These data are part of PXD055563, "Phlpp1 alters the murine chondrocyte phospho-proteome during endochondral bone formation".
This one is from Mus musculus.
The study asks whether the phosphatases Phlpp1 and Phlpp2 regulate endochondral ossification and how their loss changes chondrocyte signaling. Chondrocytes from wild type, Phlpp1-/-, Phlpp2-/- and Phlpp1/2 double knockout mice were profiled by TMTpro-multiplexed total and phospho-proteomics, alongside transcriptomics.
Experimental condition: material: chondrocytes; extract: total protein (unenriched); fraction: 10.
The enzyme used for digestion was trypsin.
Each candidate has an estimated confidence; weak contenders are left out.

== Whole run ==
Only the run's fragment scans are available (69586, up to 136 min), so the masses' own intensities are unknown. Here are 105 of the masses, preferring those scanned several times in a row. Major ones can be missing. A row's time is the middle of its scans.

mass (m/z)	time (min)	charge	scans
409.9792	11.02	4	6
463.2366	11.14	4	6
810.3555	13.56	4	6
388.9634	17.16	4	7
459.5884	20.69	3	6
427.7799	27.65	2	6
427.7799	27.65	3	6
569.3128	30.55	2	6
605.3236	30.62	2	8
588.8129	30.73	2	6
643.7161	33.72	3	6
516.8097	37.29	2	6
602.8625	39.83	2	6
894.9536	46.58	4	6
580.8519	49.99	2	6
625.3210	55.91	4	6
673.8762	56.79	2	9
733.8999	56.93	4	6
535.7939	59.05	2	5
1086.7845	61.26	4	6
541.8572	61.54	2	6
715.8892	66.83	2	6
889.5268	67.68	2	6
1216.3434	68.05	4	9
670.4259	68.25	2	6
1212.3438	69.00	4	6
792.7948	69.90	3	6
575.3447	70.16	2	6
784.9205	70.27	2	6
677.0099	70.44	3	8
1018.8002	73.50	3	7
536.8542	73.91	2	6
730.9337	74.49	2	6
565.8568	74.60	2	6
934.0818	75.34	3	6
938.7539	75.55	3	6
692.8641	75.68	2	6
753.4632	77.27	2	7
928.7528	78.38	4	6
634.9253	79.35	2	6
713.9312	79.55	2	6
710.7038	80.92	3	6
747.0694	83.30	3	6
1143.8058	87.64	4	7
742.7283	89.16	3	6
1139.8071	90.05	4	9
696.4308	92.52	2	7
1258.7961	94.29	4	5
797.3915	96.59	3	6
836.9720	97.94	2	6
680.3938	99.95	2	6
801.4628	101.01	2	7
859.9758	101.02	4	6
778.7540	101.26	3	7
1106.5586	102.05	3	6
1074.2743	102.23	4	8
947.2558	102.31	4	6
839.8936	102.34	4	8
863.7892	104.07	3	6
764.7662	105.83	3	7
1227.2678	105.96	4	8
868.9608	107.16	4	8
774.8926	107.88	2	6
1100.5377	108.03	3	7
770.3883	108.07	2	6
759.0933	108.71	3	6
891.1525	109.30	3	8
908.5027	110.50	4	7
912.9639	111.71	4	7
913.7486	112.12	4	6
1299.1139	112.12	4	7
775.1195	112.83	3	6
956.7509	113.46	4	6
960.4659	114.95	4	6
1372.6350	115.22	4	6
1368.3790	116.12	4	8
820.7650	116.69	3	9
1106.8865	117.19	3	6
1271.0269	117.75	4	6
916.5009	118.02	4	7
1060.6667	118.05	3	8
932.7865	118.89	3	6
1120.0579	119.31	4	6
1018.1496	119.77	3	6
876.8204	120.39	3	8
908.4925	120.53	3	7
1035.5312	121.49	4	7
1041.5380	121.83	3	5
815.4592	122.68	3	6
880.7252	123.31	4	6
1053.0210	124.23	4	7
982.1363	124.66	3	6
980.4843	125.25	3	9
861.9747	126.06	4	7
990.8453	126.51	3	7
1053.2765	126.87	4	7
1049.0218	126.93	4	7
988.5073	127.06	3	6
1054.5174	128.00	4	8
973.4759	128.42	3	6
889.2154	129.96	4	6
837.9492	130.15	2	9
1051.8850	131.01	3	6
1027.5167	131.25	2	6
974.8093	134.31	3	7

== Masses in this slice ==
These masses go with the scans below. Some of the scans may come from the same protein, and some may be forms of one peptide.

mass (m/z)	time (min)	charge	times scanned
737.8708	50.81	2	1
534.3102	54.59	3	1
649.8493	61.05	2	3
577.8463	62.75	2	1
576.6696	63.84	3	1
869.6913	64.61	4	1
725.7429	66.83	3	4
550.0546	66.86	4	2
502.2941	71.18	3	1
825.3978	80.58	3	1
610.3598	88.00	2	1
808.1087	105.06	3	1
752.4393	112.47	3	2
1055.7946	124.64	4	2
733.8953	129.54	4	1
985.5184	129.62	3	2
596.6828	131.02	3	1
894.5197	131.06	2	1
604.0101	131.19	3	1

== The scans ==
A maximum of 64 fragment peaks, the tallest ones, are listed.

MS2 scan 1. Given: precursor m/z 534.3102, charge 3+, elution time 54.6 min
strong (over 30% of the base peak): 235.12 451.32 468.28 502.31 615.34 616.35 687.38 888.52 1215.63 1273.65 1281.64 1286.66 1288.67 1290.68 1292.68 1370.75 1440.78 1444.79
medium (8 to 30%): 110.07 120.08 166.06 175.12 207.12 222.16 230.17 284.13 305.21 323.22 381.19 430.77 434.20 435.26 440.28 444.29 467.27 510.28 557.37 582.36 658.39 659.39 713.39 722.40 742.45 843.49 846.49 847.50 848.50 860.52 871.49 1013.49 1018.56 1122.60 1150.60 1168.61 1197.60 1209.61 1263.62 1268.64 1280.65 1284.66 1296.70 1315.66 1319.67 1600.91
Call: (tmtpro)-RLQGEMMK(tmtpro)
Confidence: 90%
Other possibilities: none
Matched peaks:
  451.32 y1
  582.36 y2
  713.39 y3
  888.52 b5
  510.28 b6++
  1150.60 b7
  1122.60 y7-H2O
  557.37 b2-NH3
  742.45 b4-NH3
  871.49 b5-NH3
  860.52 a5
  1600.91 p
  305.21 tag ion

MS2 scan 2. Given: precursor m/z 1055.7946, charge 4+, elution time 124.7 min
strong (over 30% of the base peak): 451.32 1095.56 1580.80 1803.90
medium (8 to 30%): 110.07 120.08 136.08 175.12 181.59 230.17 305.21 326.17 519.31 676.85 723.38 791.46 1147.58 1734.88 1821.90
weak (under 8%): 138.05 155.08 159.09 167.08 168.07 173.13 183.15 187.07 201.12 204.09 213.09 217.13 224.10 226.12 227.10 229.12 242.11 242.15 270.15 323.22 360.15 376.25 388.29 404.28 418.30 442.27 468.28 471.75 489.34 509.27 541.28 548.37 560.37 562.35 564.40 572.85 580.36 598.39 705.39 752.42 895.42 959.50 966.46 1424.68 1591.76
Call: (tmtpro)-YC(cam)VRPN(deam)SGIIDPGSIVTVSVMLQPFDYDPNEK(tmtpro)
Confidence: 85%
Other possibilities: none
Matched peaks:
  451.32 y1
  580.36 y2
  791.46 y4
  468.28 b1
  1095.56 b6
  676.85 b9++
  1580.80 b11
  1734.88 b13
  1821.90 b14
  562.35 y2-H2O
  1803.90 b14-H2O
  155.08 int. PG
  173.13 int. SI-CO
  201.12 int. SI
  213.09 int. PN(deam)
  224.10 int. PGS-H2O
  226.12 int. QP
  229.12 int. ID
  242.11 int. PGS
  242.15 int. LQ
  326.17 int. IDP
  360.15 int. PFD
  120.08 immonium F
  136.08 immonium Y
  305.21 tag ion

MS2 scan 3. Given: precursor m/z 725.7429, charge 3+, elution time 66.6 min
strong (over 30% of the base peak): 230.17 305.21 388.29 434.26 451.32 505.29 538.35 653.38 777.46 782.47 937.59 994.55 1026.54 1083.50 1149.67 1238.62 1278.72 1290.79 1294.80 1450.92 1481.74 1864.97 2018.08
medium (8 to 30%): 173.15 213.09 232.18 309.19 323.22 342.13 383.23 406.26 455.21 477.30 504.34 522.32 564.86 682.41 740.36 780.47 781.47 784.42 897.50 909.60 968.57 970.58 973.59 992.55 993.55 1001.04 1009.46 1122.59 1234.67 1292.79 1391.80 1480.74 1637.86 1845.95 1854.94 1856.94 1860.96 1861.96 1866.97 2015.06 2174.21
Call: (tmtpro)-EAK(tmtpro)PDELMDSK(tmtpro)
Confidence: 98%
Other possibilities: none
Matched peaks:
  451.32 y1
  538.35 y2
  653.38 y3
  784.42 y4
  897.50 y5
  1026.54 y6
  1238.62 y8
  434.26 b1
  505.29 b2
  937.59 b3
  1149.67 b5
  1278.72 b6
  1391.80 b7
  1637.86 b9
  406.26 a1
  477.30 a2
  909.60 a3
  342.13 int. PDE
  455.21 int. PDEL
  305.21 tag ion

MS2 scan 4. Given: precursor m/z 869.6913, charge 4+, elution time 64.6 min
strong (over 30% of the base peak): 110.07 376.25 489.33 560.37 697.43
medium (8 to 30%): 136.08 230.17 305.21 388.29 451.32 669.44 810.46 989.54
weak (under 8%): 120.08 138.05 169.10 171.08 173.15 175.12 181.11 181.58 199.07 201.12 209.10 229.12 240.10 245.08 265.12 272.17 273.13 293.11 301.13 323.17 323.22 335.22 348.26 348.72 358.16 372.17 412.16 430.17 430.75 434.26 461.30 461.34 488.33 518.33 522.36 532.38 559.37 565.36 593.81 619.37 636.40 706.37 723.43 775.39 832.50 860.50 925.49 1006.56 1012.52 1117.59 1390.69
Call: (tmtpro)-AIAHYEQSADYYK(tmtpro)GEESN(deam)SSANK(tmtpro)
Confidence: 99%
Other possibilities: none
Matched peaks:
  451.32 y1
  565.36 y2
  636.40 y3
  723.43 y4
  810.46 y5
  925.49 y6
  1012.52 y7
  376.25 b1
  489.33 b2
  560.37 b3
  697.43 b4
  860.50 b5
  430.75 b5++
  989.54 b6
  1117.59 b7
  1390.69 b10
  619.37 y3-NH3
  593.81 b8-H2O++
  348.26 a1
  461.34 a2
  532.38 a3
  669.44 a4
  832.50 a5
  181.11 int. AH-CO
  209.10 int. AH
  265.12 int. YE-CO
  273.13 int. HY-CO
  293.11 int. YE
  301.13 int. HY
  372.17 int. AHY
  412.16 int. HYE-H2O
  430.17 int. HYE
  110.07 immonium H
  136.08 immonium Y
  305.21 tag ion

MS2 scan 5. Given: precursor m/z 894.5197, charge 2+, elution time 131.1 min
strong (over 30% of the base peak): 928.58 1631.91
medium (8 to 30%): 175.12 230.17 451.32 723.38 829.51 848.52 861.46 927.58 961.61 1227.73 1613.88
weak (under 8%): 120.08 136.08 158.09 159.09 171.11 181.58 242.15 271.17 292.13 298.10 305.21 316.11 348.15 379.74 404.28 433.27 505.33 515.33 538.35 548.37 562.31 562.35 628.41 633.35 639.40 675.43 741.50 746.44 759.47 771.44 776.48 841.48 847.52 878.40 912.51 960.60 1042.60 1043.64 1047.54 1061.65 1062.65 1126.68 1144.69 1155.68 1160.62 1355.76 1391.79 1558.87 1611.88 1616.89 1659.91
Call: (tmtpro)-QEAIDWLLGLAVR
Confidence: 99%
Other possibilities: none
Matched peaks:
  175.12 y1
  515.33 y5
  628.41 y6
  741.50 y7
  927.58 y8
  1042.60 y9
  1155.68 y10
  1355.76 y12
  433.27 b1
  562.31 b2
  633.35 b3
  746.44 b4
  861.46 b5
  1047.54 b6
  1160.62 b7
  158.09 y1-NH3
  242.15 int. GLA
  159.09 immonium W
  305.21 tag ion

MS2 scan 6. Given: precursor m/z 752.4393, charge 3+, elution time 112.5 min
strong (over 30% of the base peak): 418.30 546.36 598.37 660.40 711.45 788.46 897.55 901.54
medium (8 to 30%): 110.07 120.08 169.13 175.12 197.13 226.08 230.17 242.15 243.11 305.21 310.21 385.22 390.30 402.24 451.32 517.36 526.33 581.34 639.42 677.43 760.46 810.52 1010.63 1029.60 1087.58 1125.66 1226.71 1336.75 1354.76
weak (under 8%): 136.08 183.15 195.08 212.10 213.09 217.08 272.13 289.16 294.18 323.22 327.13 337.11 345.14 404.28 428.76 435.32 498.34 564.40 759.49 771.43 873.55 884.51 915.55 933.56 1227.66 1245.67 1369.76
Call: (tmtpro)-LQNQLQTDLSVIPVINR
Confidence: 99%
Other possibilities: none
Matched peaks:
  175.12 y1
  289.16 y2
  402.24 y3
  598.37 y5
  711.45 y6
  810.52 y7
  897.55 y8
  1010.63 y9
  1125.66 y10
  1226.71 y11
  1354.76 y12
  418.30 b1
  546.36 b2
  660.40 b3
  788.46 b4
  901.54 b5
  1029.60 b6
  1245.67 b8
  272.13 y2-NH3
  385.22 y3-NH3
  581.34 y5-NH3
  1336.75 y12-H2O
  771.43 b4-NH3
  884.51 b5-NH3
  1227.66 b8-H2O
  390.30 a1
  760.46 a4
  873.55 a5
  169.13 int. PV-CO
  197.13 int. PV
  217.08 int. TD
  242.15 int. QL
  243.11 int. QN
  310.21 int. VIP
  327.13 int. QTD-H2O
  345.14 int. QTD
  305.21 tag ion

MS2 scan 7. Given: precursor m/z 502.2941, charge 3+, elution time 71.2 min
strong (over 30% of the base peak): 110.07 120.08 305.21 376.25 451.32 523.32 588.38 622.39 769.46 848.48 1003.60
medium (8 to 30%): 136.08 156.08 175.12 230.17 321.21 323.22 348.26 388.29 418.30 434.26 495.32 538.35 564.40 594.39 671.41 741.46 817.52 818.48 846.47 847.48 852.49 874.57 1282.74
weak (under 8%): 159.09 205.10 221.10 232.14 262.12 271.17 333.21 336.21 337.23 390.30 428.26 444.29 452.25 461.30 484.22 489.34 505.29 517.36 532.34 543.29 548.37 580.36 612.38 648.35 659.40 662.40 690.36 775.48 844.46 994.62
Call: (tmtpro)-AFVFM(ox)HK(tmtpro) at M+1
Confidence: 99%
Other possibilities: none
Matched peaks:
  451.32 y1
  588.38 y2
  376.25 b1
  523.32 b2
  622.39 b3
  769.46 b4
  671.41 y3-CH4SO
  818.48 y4-CH4SO
  852.49 b5-CH4SO
  348.26 a1
  495.32 a2
  594.39 a3
  741.46 a4
  110.07 immonium H
  120.08 immonium F
  305.21 tag ion

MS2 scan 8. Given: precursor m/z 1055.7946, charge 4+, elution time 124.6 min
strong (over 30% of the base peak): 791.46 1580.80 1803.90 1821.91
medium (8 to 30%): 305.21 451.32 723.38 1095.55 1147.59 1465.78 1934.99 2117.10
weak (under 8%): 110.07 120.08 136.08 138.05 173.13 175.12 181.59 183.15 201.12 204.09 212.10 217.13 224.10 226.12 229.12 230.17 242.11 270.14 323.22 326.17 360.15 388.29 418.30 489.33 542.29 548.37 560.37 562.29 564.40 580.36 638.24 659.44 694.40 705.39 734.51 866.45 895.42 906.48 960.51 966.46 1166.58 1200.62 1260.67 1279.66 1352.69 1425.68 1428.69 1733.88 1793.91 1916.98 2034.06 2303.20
Same precursor as scan 2 and at about the same time. Shared peaks include that scan's b6, b11, b14, y1, y2 and y4.
Call: (tmtpro)-YC(cam)VRPN(deam)SGIIDPGSIVTVSVMLQPFDYDPNEK(tmtpro)
Confidence: 85%
Other possibilities: none
Matched peaks:
  451.32 y1
  580.36 y2
  694.40 y3
  791.46 y4
  906.48 y5
  1428.69 y9
  1095.55 b6
  1352.69 b9
  1465.78 b10
  1580.80 b11
  1821.91 b14
  1934.99 b15
  2034.06 b16
  866.45 b4-NH3
  1803.90 b14-H2O
  1916.98 b15-H2O
  2117.10 b17-H2O
  2303.20 b19-H2O
  1793.91 a14
  173.13 int. SI-CO
  201.12 int. SI
  212.10 int. PN
  224.10 int. PGS-H2O
  226.12 int. QP
  229.12 int. ID
  242.11 int. PGS
  326.17 int. IDP
  360.15 int. PFD
  638.24 int. PFDYD
  120.08 immonium F
  136.08 immonium Y
  305.21 tag ion

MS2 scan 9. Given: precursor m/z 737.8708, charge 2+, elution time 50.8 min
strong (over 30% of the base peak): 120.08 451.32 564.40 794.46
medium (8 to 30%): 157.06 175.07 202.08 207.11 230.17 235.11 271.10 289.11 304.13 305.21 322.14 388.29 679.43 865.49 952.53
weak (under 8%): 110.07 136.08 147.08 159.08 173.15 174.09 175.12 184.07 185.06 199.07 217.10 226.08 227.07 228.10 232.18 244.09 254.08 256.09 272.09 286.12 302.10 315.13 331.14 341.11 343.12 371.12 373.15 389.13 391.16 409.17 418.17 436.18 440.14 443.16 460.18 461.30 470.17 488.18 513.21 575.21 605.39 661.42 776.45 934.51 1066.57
Call: SSFSNSADDIK(tmtpro)
Confidence: 99%
Other possibilities: none
Matched peaks:
  451.32 y1
  564.40 y2
  679.43 y3
  794.46 y4
  865.49 y5
  952.53 y6
  1066.57 y7
  175.07 b2
  322.14 b3
  409.17 b4
  661.42 y3-H2O
  776.45 y4-H2O
  934.51 y6-H2O
  157.06 b2-H2O
  304.13 b3-H2O
  391.16 b4-H2O
  147.08 a2
  159.08 int. SA
  174.09 int. SN-CO
  184.07 int. SN-H2O
  202.08 int. SN
  207.11 int. SF-CO
  217.10 int. SF-H2O
  235.11 int. SF
  271.10 int. SNS-H2O
  289.11 int. SNS
  302.10 int. ADD
  389.13 int. SADD
  436.18 int. SFSN
  120.08 immonium F
  305.21 tag ion

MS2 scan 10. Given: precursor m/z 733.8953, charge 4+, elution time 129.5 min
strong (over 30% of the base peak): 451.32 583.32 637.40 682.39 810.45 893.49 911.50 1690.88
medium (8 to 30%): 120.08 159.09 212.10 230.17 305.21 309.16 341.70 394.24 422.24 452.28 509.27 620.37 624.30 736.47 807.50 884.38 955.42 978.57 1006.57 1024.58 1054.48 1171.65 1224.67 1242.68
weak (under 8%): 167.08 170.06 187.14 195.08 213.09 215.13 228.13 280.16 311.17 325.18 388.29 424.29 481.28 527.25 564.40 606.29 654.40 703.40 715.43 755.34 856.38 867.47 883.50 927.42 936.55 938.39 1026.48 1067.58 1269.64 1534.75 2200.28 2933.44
Call: (tmtpro)-FMVQTIFAPPNISDMEAVWK(tmtpro)
Confidence: 99%
Other possibilities: none
Matched peaks:
  451.32 y1
  637.40 y2
  736.47 y3
  807.50 y4
  936.55 y5
  1067.58 y6
  1269.64 y8
  1690.88 y12
  452.28 b1
  583.32 b2
  682.39 b3
  810.45 b4
  911.50 b5
  1024.58 b6
  1171.65 b7
  1242.68 b8
  620.37 y2-NH3
  893.49 b5-H2O
  1006.57 b6-H2O
  1224.67 b8-H2O
  424.29 a1
  654.40 a3
  883.50 a5
  212.10 int. PN
  228.13 int. VQ
  309.16 int. PPN
  325.18 int. PNI
  422.24 int. PPNI
  509.27 int. PPNIS
  527.25 int. PNISD
  624.30 int. PPNISD
  120.08 immonium F
  159.09 immonium W
  305.21 tag ion

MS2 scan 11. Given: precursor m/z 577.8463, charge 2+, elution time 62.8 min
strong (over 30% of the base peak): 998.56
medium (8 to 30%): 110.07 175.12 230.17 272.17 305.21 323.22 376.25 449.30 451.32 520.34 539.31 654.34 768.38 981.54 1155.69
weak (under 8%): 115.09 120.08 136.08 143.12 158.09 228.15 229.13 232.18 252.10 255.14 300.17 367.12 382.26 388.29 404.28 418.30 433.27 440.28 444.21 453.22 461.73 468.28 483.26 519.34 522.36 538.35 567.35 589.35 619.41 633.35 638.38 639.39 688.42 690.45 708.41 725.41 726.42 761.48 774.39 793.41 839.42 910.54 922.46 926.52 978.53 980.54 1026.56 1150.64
Call: (tmtpro)-YVASLAAR
Confidence: 90%
Other possibilities: none
Matched peaks:
  175.12 y1
  468.28 b1
  567.35 b2
  638.38 b3
  725.41 b4
  158.09 y1-NH3
  229.13 y2-NH3
  300.17 y3-NH3
  440.28 a1
  136.08 immonium Y
  305.21 tag ion

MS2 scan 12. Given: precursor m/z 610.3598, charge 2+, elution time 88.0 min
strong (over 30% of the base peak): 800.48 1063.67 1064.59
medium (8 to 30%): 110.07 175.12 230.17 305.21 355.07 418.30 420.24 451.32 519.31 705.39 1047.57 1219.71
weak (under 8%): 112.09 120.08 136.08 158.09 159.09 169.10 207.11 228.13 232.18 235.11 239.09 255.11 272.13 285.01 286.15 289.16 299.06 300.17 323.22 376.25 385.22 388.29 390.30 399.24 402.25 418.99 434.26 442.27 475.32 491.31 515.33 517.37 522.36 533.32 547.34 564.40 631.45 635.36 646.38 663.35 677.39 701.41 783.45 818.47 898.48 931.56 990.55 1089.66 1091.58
Call: (tmtpro)-DVWILNR
Confidence: 99%
Other possibilities: none
Matched peaks:
  175.12 y1
  289.16 y2
  402.25 y3
  515.33 y4
  701.41 y5
  800.48 y6
  420.24 b1
  519.31 b2
  705.39 b3
  818.47 b4
  931.56 b5
  158.09 y1-NH3
  272.13 y2-NH3
  385.22 y3-NH3
  783.45 y6-NH3
  491.31 a2
  677.39 a3
  1219.71 p
  399.24 int. VWI
  112.09 immonium R-NH3
  159.09 immonium W
  305.21 tag ion

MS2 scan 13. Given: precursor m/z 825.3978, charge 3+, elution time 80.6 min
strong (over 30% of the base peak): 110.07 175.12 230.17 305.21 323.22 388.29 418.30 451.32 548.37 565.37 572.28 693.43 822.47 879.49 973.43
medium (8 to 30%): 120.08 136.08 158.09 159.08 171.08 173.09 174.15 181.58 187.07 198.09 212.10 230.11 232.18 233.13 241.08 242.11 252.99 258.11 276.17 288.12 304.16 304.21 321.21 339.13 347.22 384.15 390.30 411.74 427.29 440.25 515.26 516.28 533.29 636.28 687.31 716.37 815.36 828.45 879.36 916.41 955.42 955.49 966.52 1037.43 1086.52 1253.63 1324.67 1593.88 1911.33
Call: (tmtpro)-LFQEGSTADALGTGADGQM(ox)ER
Confidence: 99%
Other possibilities: none
Matched peaks:
  175.12 y1
  304.16 y2
  636.28 y5
  879.36 y8
  1037.43 y10
  955.42 y19++
  418.30 b1
  565.37 b2
  693.43 b3
  822.47 b4
  879.49 b5
  966.52 b6
  1253.63 b9
  1324.67 b10
  158.09 y1-NH3
  515.26 y4-CH4SO
  572.28 y5-CH4SO
  687.31 y6-CH4SO
  815.36 y8-CH4SO
  916.41 y9-CH4SO
  973.43 y10-CH4SO
  1086.52 y11-CH4SO
  390.30 a1
  212.10 int. TGA-H2O
  230.11 int. TGA
  258.11 int. ADA
  288.12 int. TAD
  120.08 immonium F
  305.21 tag ion

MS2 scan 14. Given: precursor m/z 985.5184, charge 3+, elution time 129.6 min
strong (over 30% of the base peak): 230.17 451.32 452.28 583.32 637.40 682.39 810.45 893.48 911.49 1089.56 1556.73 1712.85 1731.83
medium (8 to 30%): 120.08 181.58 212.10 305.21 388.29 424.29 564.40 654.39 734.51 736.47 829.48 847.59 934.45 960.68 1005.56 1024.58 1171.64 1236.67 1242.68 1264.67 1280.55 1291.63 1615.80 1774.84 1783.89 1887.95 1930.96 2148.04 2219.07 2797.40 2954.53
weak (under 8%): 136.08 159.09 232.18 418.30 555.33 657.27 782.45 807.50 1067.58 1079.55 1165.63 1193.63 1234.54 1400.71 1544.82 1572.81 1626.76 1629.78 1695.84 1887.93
Relative to scan 10, the neutral mass is about 21.98 Da heavier. Shared peaks include that scan's b6, b7, b8, y1, y2, y3, y4 and y6. Moved by the same mass: scan 10's y8 to 1291.63, y12 to 1712.85.
Call: (tmtpro)-FMVQTIFAPPNISDMEAVWK(tmtpro) plus a sodium ion in place of a proton (+21.982 Da), site not determined
Confidence: 90%
Other possibilities: none
Matched peaks:
  451.32 y1
  637.40 y2
  736.47 y3
  807.50 y4
  1067.58 y6
  1291.63 y8
  1615.80 y11
  1712.85 y12
  1783.89 y13
  1930.96 y14
  452.28 b1
  583.32 b2
  682.39 b3
  810.45 b4
  911.49 b5
  1024.58 b6
  1171.64 b7
  1242.68 b8
  1887.95 b14
  2148.04 b16
  2219.07 b17
  1695.84 y12-NH3
  893.48 b5-H2O
  424.29 a1
  555.33 a2
  654.39 a3
  782.45 a4
  2954.53 p
  212.10 int. PN
  120.08 immonium F
  159.09 immonium W
  305.21 tag ion

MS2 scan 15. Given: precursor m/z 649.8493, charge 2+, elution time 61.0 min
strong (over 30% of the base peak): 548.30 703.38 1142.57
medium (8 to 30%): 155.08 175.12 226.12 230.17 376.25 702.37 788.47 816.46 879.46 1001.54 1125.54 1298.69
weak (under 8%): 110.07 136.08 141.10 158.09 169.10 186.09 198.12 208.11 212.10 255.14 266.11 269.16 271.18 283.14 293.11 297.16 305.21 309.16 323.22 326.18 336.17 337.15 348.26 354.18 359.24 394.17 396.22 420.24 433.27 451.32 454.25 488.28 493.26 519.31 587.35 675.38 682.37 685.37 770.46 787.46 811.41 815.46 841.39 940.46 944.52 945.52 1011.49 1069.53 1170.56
Call: (tmtpro)-DVYEEAIR
Confidence: 90%
Other possibilities: none
Matched peaks:
  175.12 y1
  359.24 y3
  488.28 y4
  879.46 y7
  420.24 b1
  519.31 b2
  682.37 b3
  811.41 b4
  940.46 b5
  1011.49 b6
  158.09 y1-NH3
  271.18 y2-NH3
  1298.69 p
  136.08 immonium Y
  305.21 tag ion

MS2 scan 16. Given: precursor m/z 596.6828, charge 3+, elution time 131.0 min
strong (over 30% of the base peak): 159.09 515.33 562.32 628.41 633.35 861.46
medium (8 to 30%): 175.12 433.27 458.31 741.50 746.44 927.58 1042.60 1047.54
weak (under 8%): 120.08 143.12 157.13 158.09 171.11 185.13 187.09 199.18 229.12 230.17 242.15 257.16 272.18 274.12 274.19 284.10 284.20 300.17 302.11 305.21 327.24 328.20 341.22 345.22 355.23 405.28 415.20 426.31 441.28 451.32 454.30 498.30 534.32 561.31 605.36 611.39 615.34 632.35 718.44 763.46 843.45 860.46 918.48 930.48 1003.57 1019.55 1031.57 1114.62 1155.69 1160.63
The same neutral mass as scan 5, in a different charge state and at about the same time. The peaks in common include that scan's b7, y1, y5, y6, y7, y8, y9 and y10.
Call: (tmtpro)-QEAIDWLLGLAVR
Confidence: 99%
Other possibilities: none
Matched peaks:
  175.12 y1
  274.19 y2
  345.22 y3
  458.31 y4
  515.33 y5
  628.41 y6
  741.50 y7
  927.58 y8
  1042.60 y9
  1155.69 y10
  433.27 b1
  562.32 b2
  633.35 b3
  746.44 b4
  861.46 b5
  1047.54 b6
  1160.63 b7
  158.09 y1-NH3
  257.16 y2-NH3
  328.20 y3-NH3
  441.28 y4-NH3
  498.30 y5-NH3
  611.39 y6-NH3
  615.34 b3-H2O
  843.45 b5-H2O
  405.28 a1
  534.32 a2
  605.36 a3
  718.44 a4
  1019.55 a6
  143.12 int. LG-CO
  157.13 int. AI-CO
  171.11 int. LG
  185.13 int. AI
  229.12 int. ID
  242.15 int. GLA
  272.18 int. WL-CO
  274.12 int. DW-CO
  284.20 int. LLG
  300.17 int. WL
  302.11 int. DW
  341.22 int. GLAV
  355.23 int. LGLA
  415.20 int. IDW
  159.09 immonium W
  305.21 tag ion

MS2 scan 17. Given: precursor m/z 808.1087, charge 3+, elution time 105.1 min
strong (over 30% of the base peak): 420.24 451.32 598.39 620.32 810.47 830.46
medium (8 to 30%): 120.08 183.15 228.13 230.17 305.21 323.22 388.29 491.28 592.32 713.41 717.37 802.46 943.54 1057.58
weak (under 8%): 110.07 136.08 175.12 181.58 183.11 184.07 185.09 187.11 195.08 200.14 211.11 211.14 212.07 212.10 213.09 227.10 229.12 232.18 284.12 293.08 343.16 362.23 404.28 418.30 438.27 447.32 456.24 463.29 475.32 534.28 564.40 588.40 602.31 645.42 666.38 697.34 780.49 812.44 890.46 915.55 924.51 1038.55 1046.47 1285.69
Call: (tmtpro)-N(deam)AEPLINLDVNNPDFK(tmtpro)
Confidence: 99%
Other possibilities: none
Matched peaks:
  451.32 y1
  598.39 y2
  713.41 y3
  810.47 y4
  924.51 y5
  1038.55 y6
  420.24 b1
  491.28 b2
  620.32 b3
  717.37 b4
  830.46 b5
  943.54 b6
  1057.58 b7
  1285.69 b9
  602.31 b3-H2O
  812.44 b5-H2O
  463.29 a2
  592.32 a3
  802.46 a5
  915.55 a6
  183.15 int. PL-CO
  185.09 int. PD-CO
  200.14 int. IN-CO
  211.14 int. PL
  212.10 int. NP
  213.09 int. PD
  227.10 int. EP
  228.13 int. IN
  229.12 int. LD
  343.16 int. NLD
  438.27 int. PLIN
  456.24 int. INLD
  666.38 int. PLINLD
  120.08 immonium F
  305.21 tag ion

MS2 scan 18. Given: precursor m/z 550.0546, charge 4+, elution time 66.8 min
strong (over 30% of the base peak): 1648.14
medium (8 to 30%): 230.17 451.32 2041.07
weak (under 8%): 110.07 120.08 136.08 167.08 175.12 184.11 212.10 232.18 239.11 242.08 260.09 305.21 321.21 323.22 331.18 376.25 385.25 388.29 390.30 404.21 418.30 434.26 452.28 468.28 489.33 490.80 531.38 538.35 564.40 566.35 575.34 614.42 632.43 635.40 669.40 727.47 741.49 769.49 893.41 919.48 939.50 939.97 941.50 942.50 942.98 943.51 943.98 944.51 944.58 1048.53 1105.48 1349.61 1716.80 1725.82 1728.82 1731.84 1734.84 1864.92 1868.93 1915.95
Call: (tmtpro)-EAK(tmtpro)PDELMDSK(tmtpro) with a sodium ion in place of a proton (+21.982 Da); the site is not settled
Confidence: 40%
Other possibilities: none
Matched peaks:
  451.32 y1
  538.35 y2
  919.48 y5
  1048.53 y6
  434.26 b1
  575.34 b5++
  305.21 tag ion

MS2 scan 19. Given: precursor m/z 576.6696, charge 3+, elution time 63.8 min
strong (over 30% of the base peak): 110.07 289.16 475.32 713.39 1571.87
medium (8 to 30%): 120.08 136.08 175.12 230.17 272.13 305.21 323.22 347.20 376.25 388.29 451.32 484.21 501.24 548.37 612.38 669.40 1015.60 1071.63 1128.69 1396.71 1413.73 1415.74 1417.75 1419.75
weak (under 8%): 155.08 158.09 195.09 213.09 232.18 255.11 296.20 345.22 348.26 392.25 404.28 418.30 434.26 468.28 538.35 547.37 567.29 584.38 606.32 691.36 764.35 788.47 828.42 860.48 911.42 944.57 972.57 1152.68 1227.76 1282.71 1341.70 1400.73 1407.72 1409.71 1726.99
Call: (tmtpro)-YK(tmtpro)DLVPDNR
Confidence: 99%
Other possibilities: none
Matched peaks:
  175.12 y1
  289.16 y2
  501.24 y4
  713.39 y6
  828.42 y7
  468.28 b1
  1015.60 b3
  1128.69 b4
  1227.76 b5
  158.09 y1-NH3
  272.13 y2-NH3
  484.21 y4-NH3
  136.08 immonium Y
  305.21 tag ion

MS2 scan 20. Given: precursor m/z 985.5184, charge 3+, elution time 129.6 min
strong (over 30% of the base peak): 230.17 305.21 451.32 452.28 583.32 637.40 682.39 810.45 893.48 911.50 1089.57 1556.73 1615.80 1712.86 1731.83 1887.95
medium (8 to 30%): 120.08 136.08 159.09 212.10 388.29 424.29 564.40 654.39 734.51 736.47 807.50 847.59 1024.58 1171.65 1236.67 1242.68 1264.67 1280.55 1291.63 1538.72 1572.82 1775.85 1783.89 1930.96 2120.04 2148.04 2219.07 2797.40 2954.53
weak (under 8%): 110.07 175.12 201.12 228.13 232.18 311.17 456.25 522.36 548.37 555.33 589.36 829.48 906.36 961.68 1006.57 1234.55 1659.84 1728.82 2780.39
Same precursor as scan 14 and at about the same time. A modification may sit on another residue here, which would move the fragments between the two sites. Shared peaks include scan 14's y2, y3, y4, y8, y11, y12, y13 and y14.
Call: (tmtpro)-FMVQTIFAPPNISDMEAVWK(tmtpro) with a sodium ion in place of a proton (+21.982 Da); the site is not settled
Confidence: 90%
Other possibilities: none
Matched peaks:
  451.32 y1
  637.40 y2
  736.47 y3
  807.50 y4
  1089.57 y6
  1291.63 y8
  1615.80 y11
  1712.86 y12
  1783.89 y13
  1930.96 y14
  452.28 b1
  583.32 b2
  682.39 b3
  810.45 b4
  911.50 b5
  1024.58 b6
  1171.65 b7
  1242.68 b8
  2148.04 b16
  2219.07 b17
  893.48 b5-H2O
  1006.57 b6-H2O
  424.29 a1
  555.33 a2
  654.39 a3
  2120.04 a16
  2954.53 p
  201.12 int. IS
  212.10 int. PN
  228.13 int. VQ
  120.08 immonium F
  159.09 immonium W
  305.21 tag ion

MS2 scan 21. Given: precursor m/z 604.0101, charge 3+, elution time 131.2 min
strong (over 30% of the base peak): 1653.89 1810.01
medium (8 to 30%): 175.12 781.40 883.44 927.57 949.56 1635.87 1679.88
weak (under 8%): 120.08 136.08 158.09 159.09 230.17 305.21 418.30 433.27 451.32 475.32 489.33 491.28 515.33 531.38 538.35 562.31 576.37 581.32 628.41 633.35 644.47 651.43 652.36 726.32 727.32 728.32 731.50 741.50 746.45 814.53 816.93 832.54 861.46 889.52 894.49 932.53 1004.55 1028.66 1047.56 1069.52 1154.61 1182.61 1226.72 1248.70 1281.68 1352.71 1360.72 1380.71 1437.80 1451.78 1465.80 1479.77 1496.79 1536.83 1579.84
Compared with scan 16, the neutral mass is about 21.98 Da heavier. The peaks in common include that scan's b1, b2, b3, y1, y5, y6, y7 and y8. Shifted by that mass: that scan's b5 to 883.44, b6 to 1069.52, b7 to 1182.61.
Call: (tmtpro)-QEAIDWLLGLAVR, carrying a sodium ion in place of a proton (+21.982 Da) at an undetermined site
Confidence: 90%
Other possibilities: none
Matched peaks:
  175.12 y1
  515.33 y5
  628.41 y6
  741.50 y7
  927.57 y8
  1248.70 y11
  433.27 b1
  562.31 b2
  633.35 b3
  883.44 b5
  1069.52 b6
  1182.61 b7
  1352.71 b9
  1465.80 b10
  1536.83 b11
  158.09 y1-NH3
  1047.56 y9-NH3
  1360.72 y12-NH3
  1154.61 a7
  1437.80 a10
  1810.01 p
  159.09 immonium W
  305.21 tag ion

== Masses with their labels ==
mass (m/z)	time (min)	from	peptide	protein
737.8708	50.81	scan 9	SSFSNSADDIK(tmtpro)	Cbx5
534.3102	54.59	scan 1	(tmtpro)-RLQGEMMK(tmtpro)	Vapa
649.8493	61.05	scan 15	(tmtpro)-DVYEEAIR	Xab2
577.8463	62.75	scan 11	(tmtpro)-YVASLAAR	Il6st
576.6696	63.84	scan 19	(tmtpro)-YK(tmtpro)DLVPDNR	RTRAF
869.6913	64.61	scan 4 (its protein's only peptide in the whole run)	(tmtpro)-AIAHYEQSADYYK(tmtpro)GEESN(deam)SSANK(tmtpro)	Napa (or a close relative) (rests on one peptide)
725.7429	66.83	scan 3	(tmtpro)-EAK(tmtpro)PDELMDSK(tmtpro)	Vapa
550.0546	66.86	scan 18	(tmtpro)-EAK(tmtpro)PDELMDSK(tmtpro) with a sodium ion in place of a proton (+21.982 Da); the site is not settled (only a guess)	Vapa, if the peptide is right
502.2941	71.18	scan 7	(tmtpro)-AFVFM(ox)HK(tmtpro) at M+1	Xab2
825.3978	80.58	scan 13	(tmtpro)-LFQEGSTADALGTGADGQM(ox)ER	Il6st
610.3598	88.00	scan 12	(tmtpro)-DVWILNR	Anpep
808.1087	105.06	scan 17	(tmtpro)-N(deam)AEPLINLDVNNPDFK(tmtpro)	RTRAF
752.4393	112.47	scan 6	(tmtpro)-LQNQLQTDLSVIPVINR	Anpep
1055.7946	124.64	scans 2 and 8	(tmtpro)-YC(cam)VRPN(deam)SGIIDPGSIVTVSVMLQPFDYDPNEK(tmtpro)	Vapa
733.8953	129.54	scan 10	(tmtpro)-FMVQTIFAPPNISDMEAVWK(tmtpro)	Vapa
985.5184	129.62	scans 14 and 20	(tmtpro)-FMVQTIFAPPNISDMEAVWK(tmtpro) with a sodium ion in place of a proton (+21.982 Da) (unlocalised)	Vapa
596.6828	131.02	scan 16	(tmtpro)-QEAIDWLLGLAVR	RTRAF
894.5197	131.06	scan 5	(tmtpro)-QEAIDWLLGLAVR	RTRAF
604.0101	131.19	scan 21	(tmtpro)-QEAIDWLLGLAVR + a sodium ion in place of a proton (+21.982 Da) (site open)	RTRAF

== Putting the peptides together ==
- Scans 1, 2, 3, 8, 10, 14 and 20: 4 peptides of Vesicle-associated membrane protein-associated protein A (Vapa, Q9WV55). These scans cover residues 59-90, 95-125 and 181-188 of its 249 residues. Scan 18 may belong here too.
- Scans 5, 16, 17, 19 and 21: 3 peptides of RNA transcription, translation and transport factor protein (RTRAF, Q9CQE8). These scans cover residues 77-89, 99-107 and 116-131 of its 244 residues.
- Scans 6 and 12: 2 peptides of Aminopeptidase N (Anpep, P97449). These scans cover residues 641-657 and 836-842 of its 966 residues.
- Scans 7 and 15: 2 peptides of Pre-mRNA-splicing factor SYF1 (Xab2, Q9DCD2). These scans cover residues 102-108 and 277-284 of its 855 residues.
- Scans 11 and 13: 2 peptides of Interleukin-6 receptor subunit beta (Il6st, Q00560). These scans cover residues 394-401 and 866-886 of its 917 residues.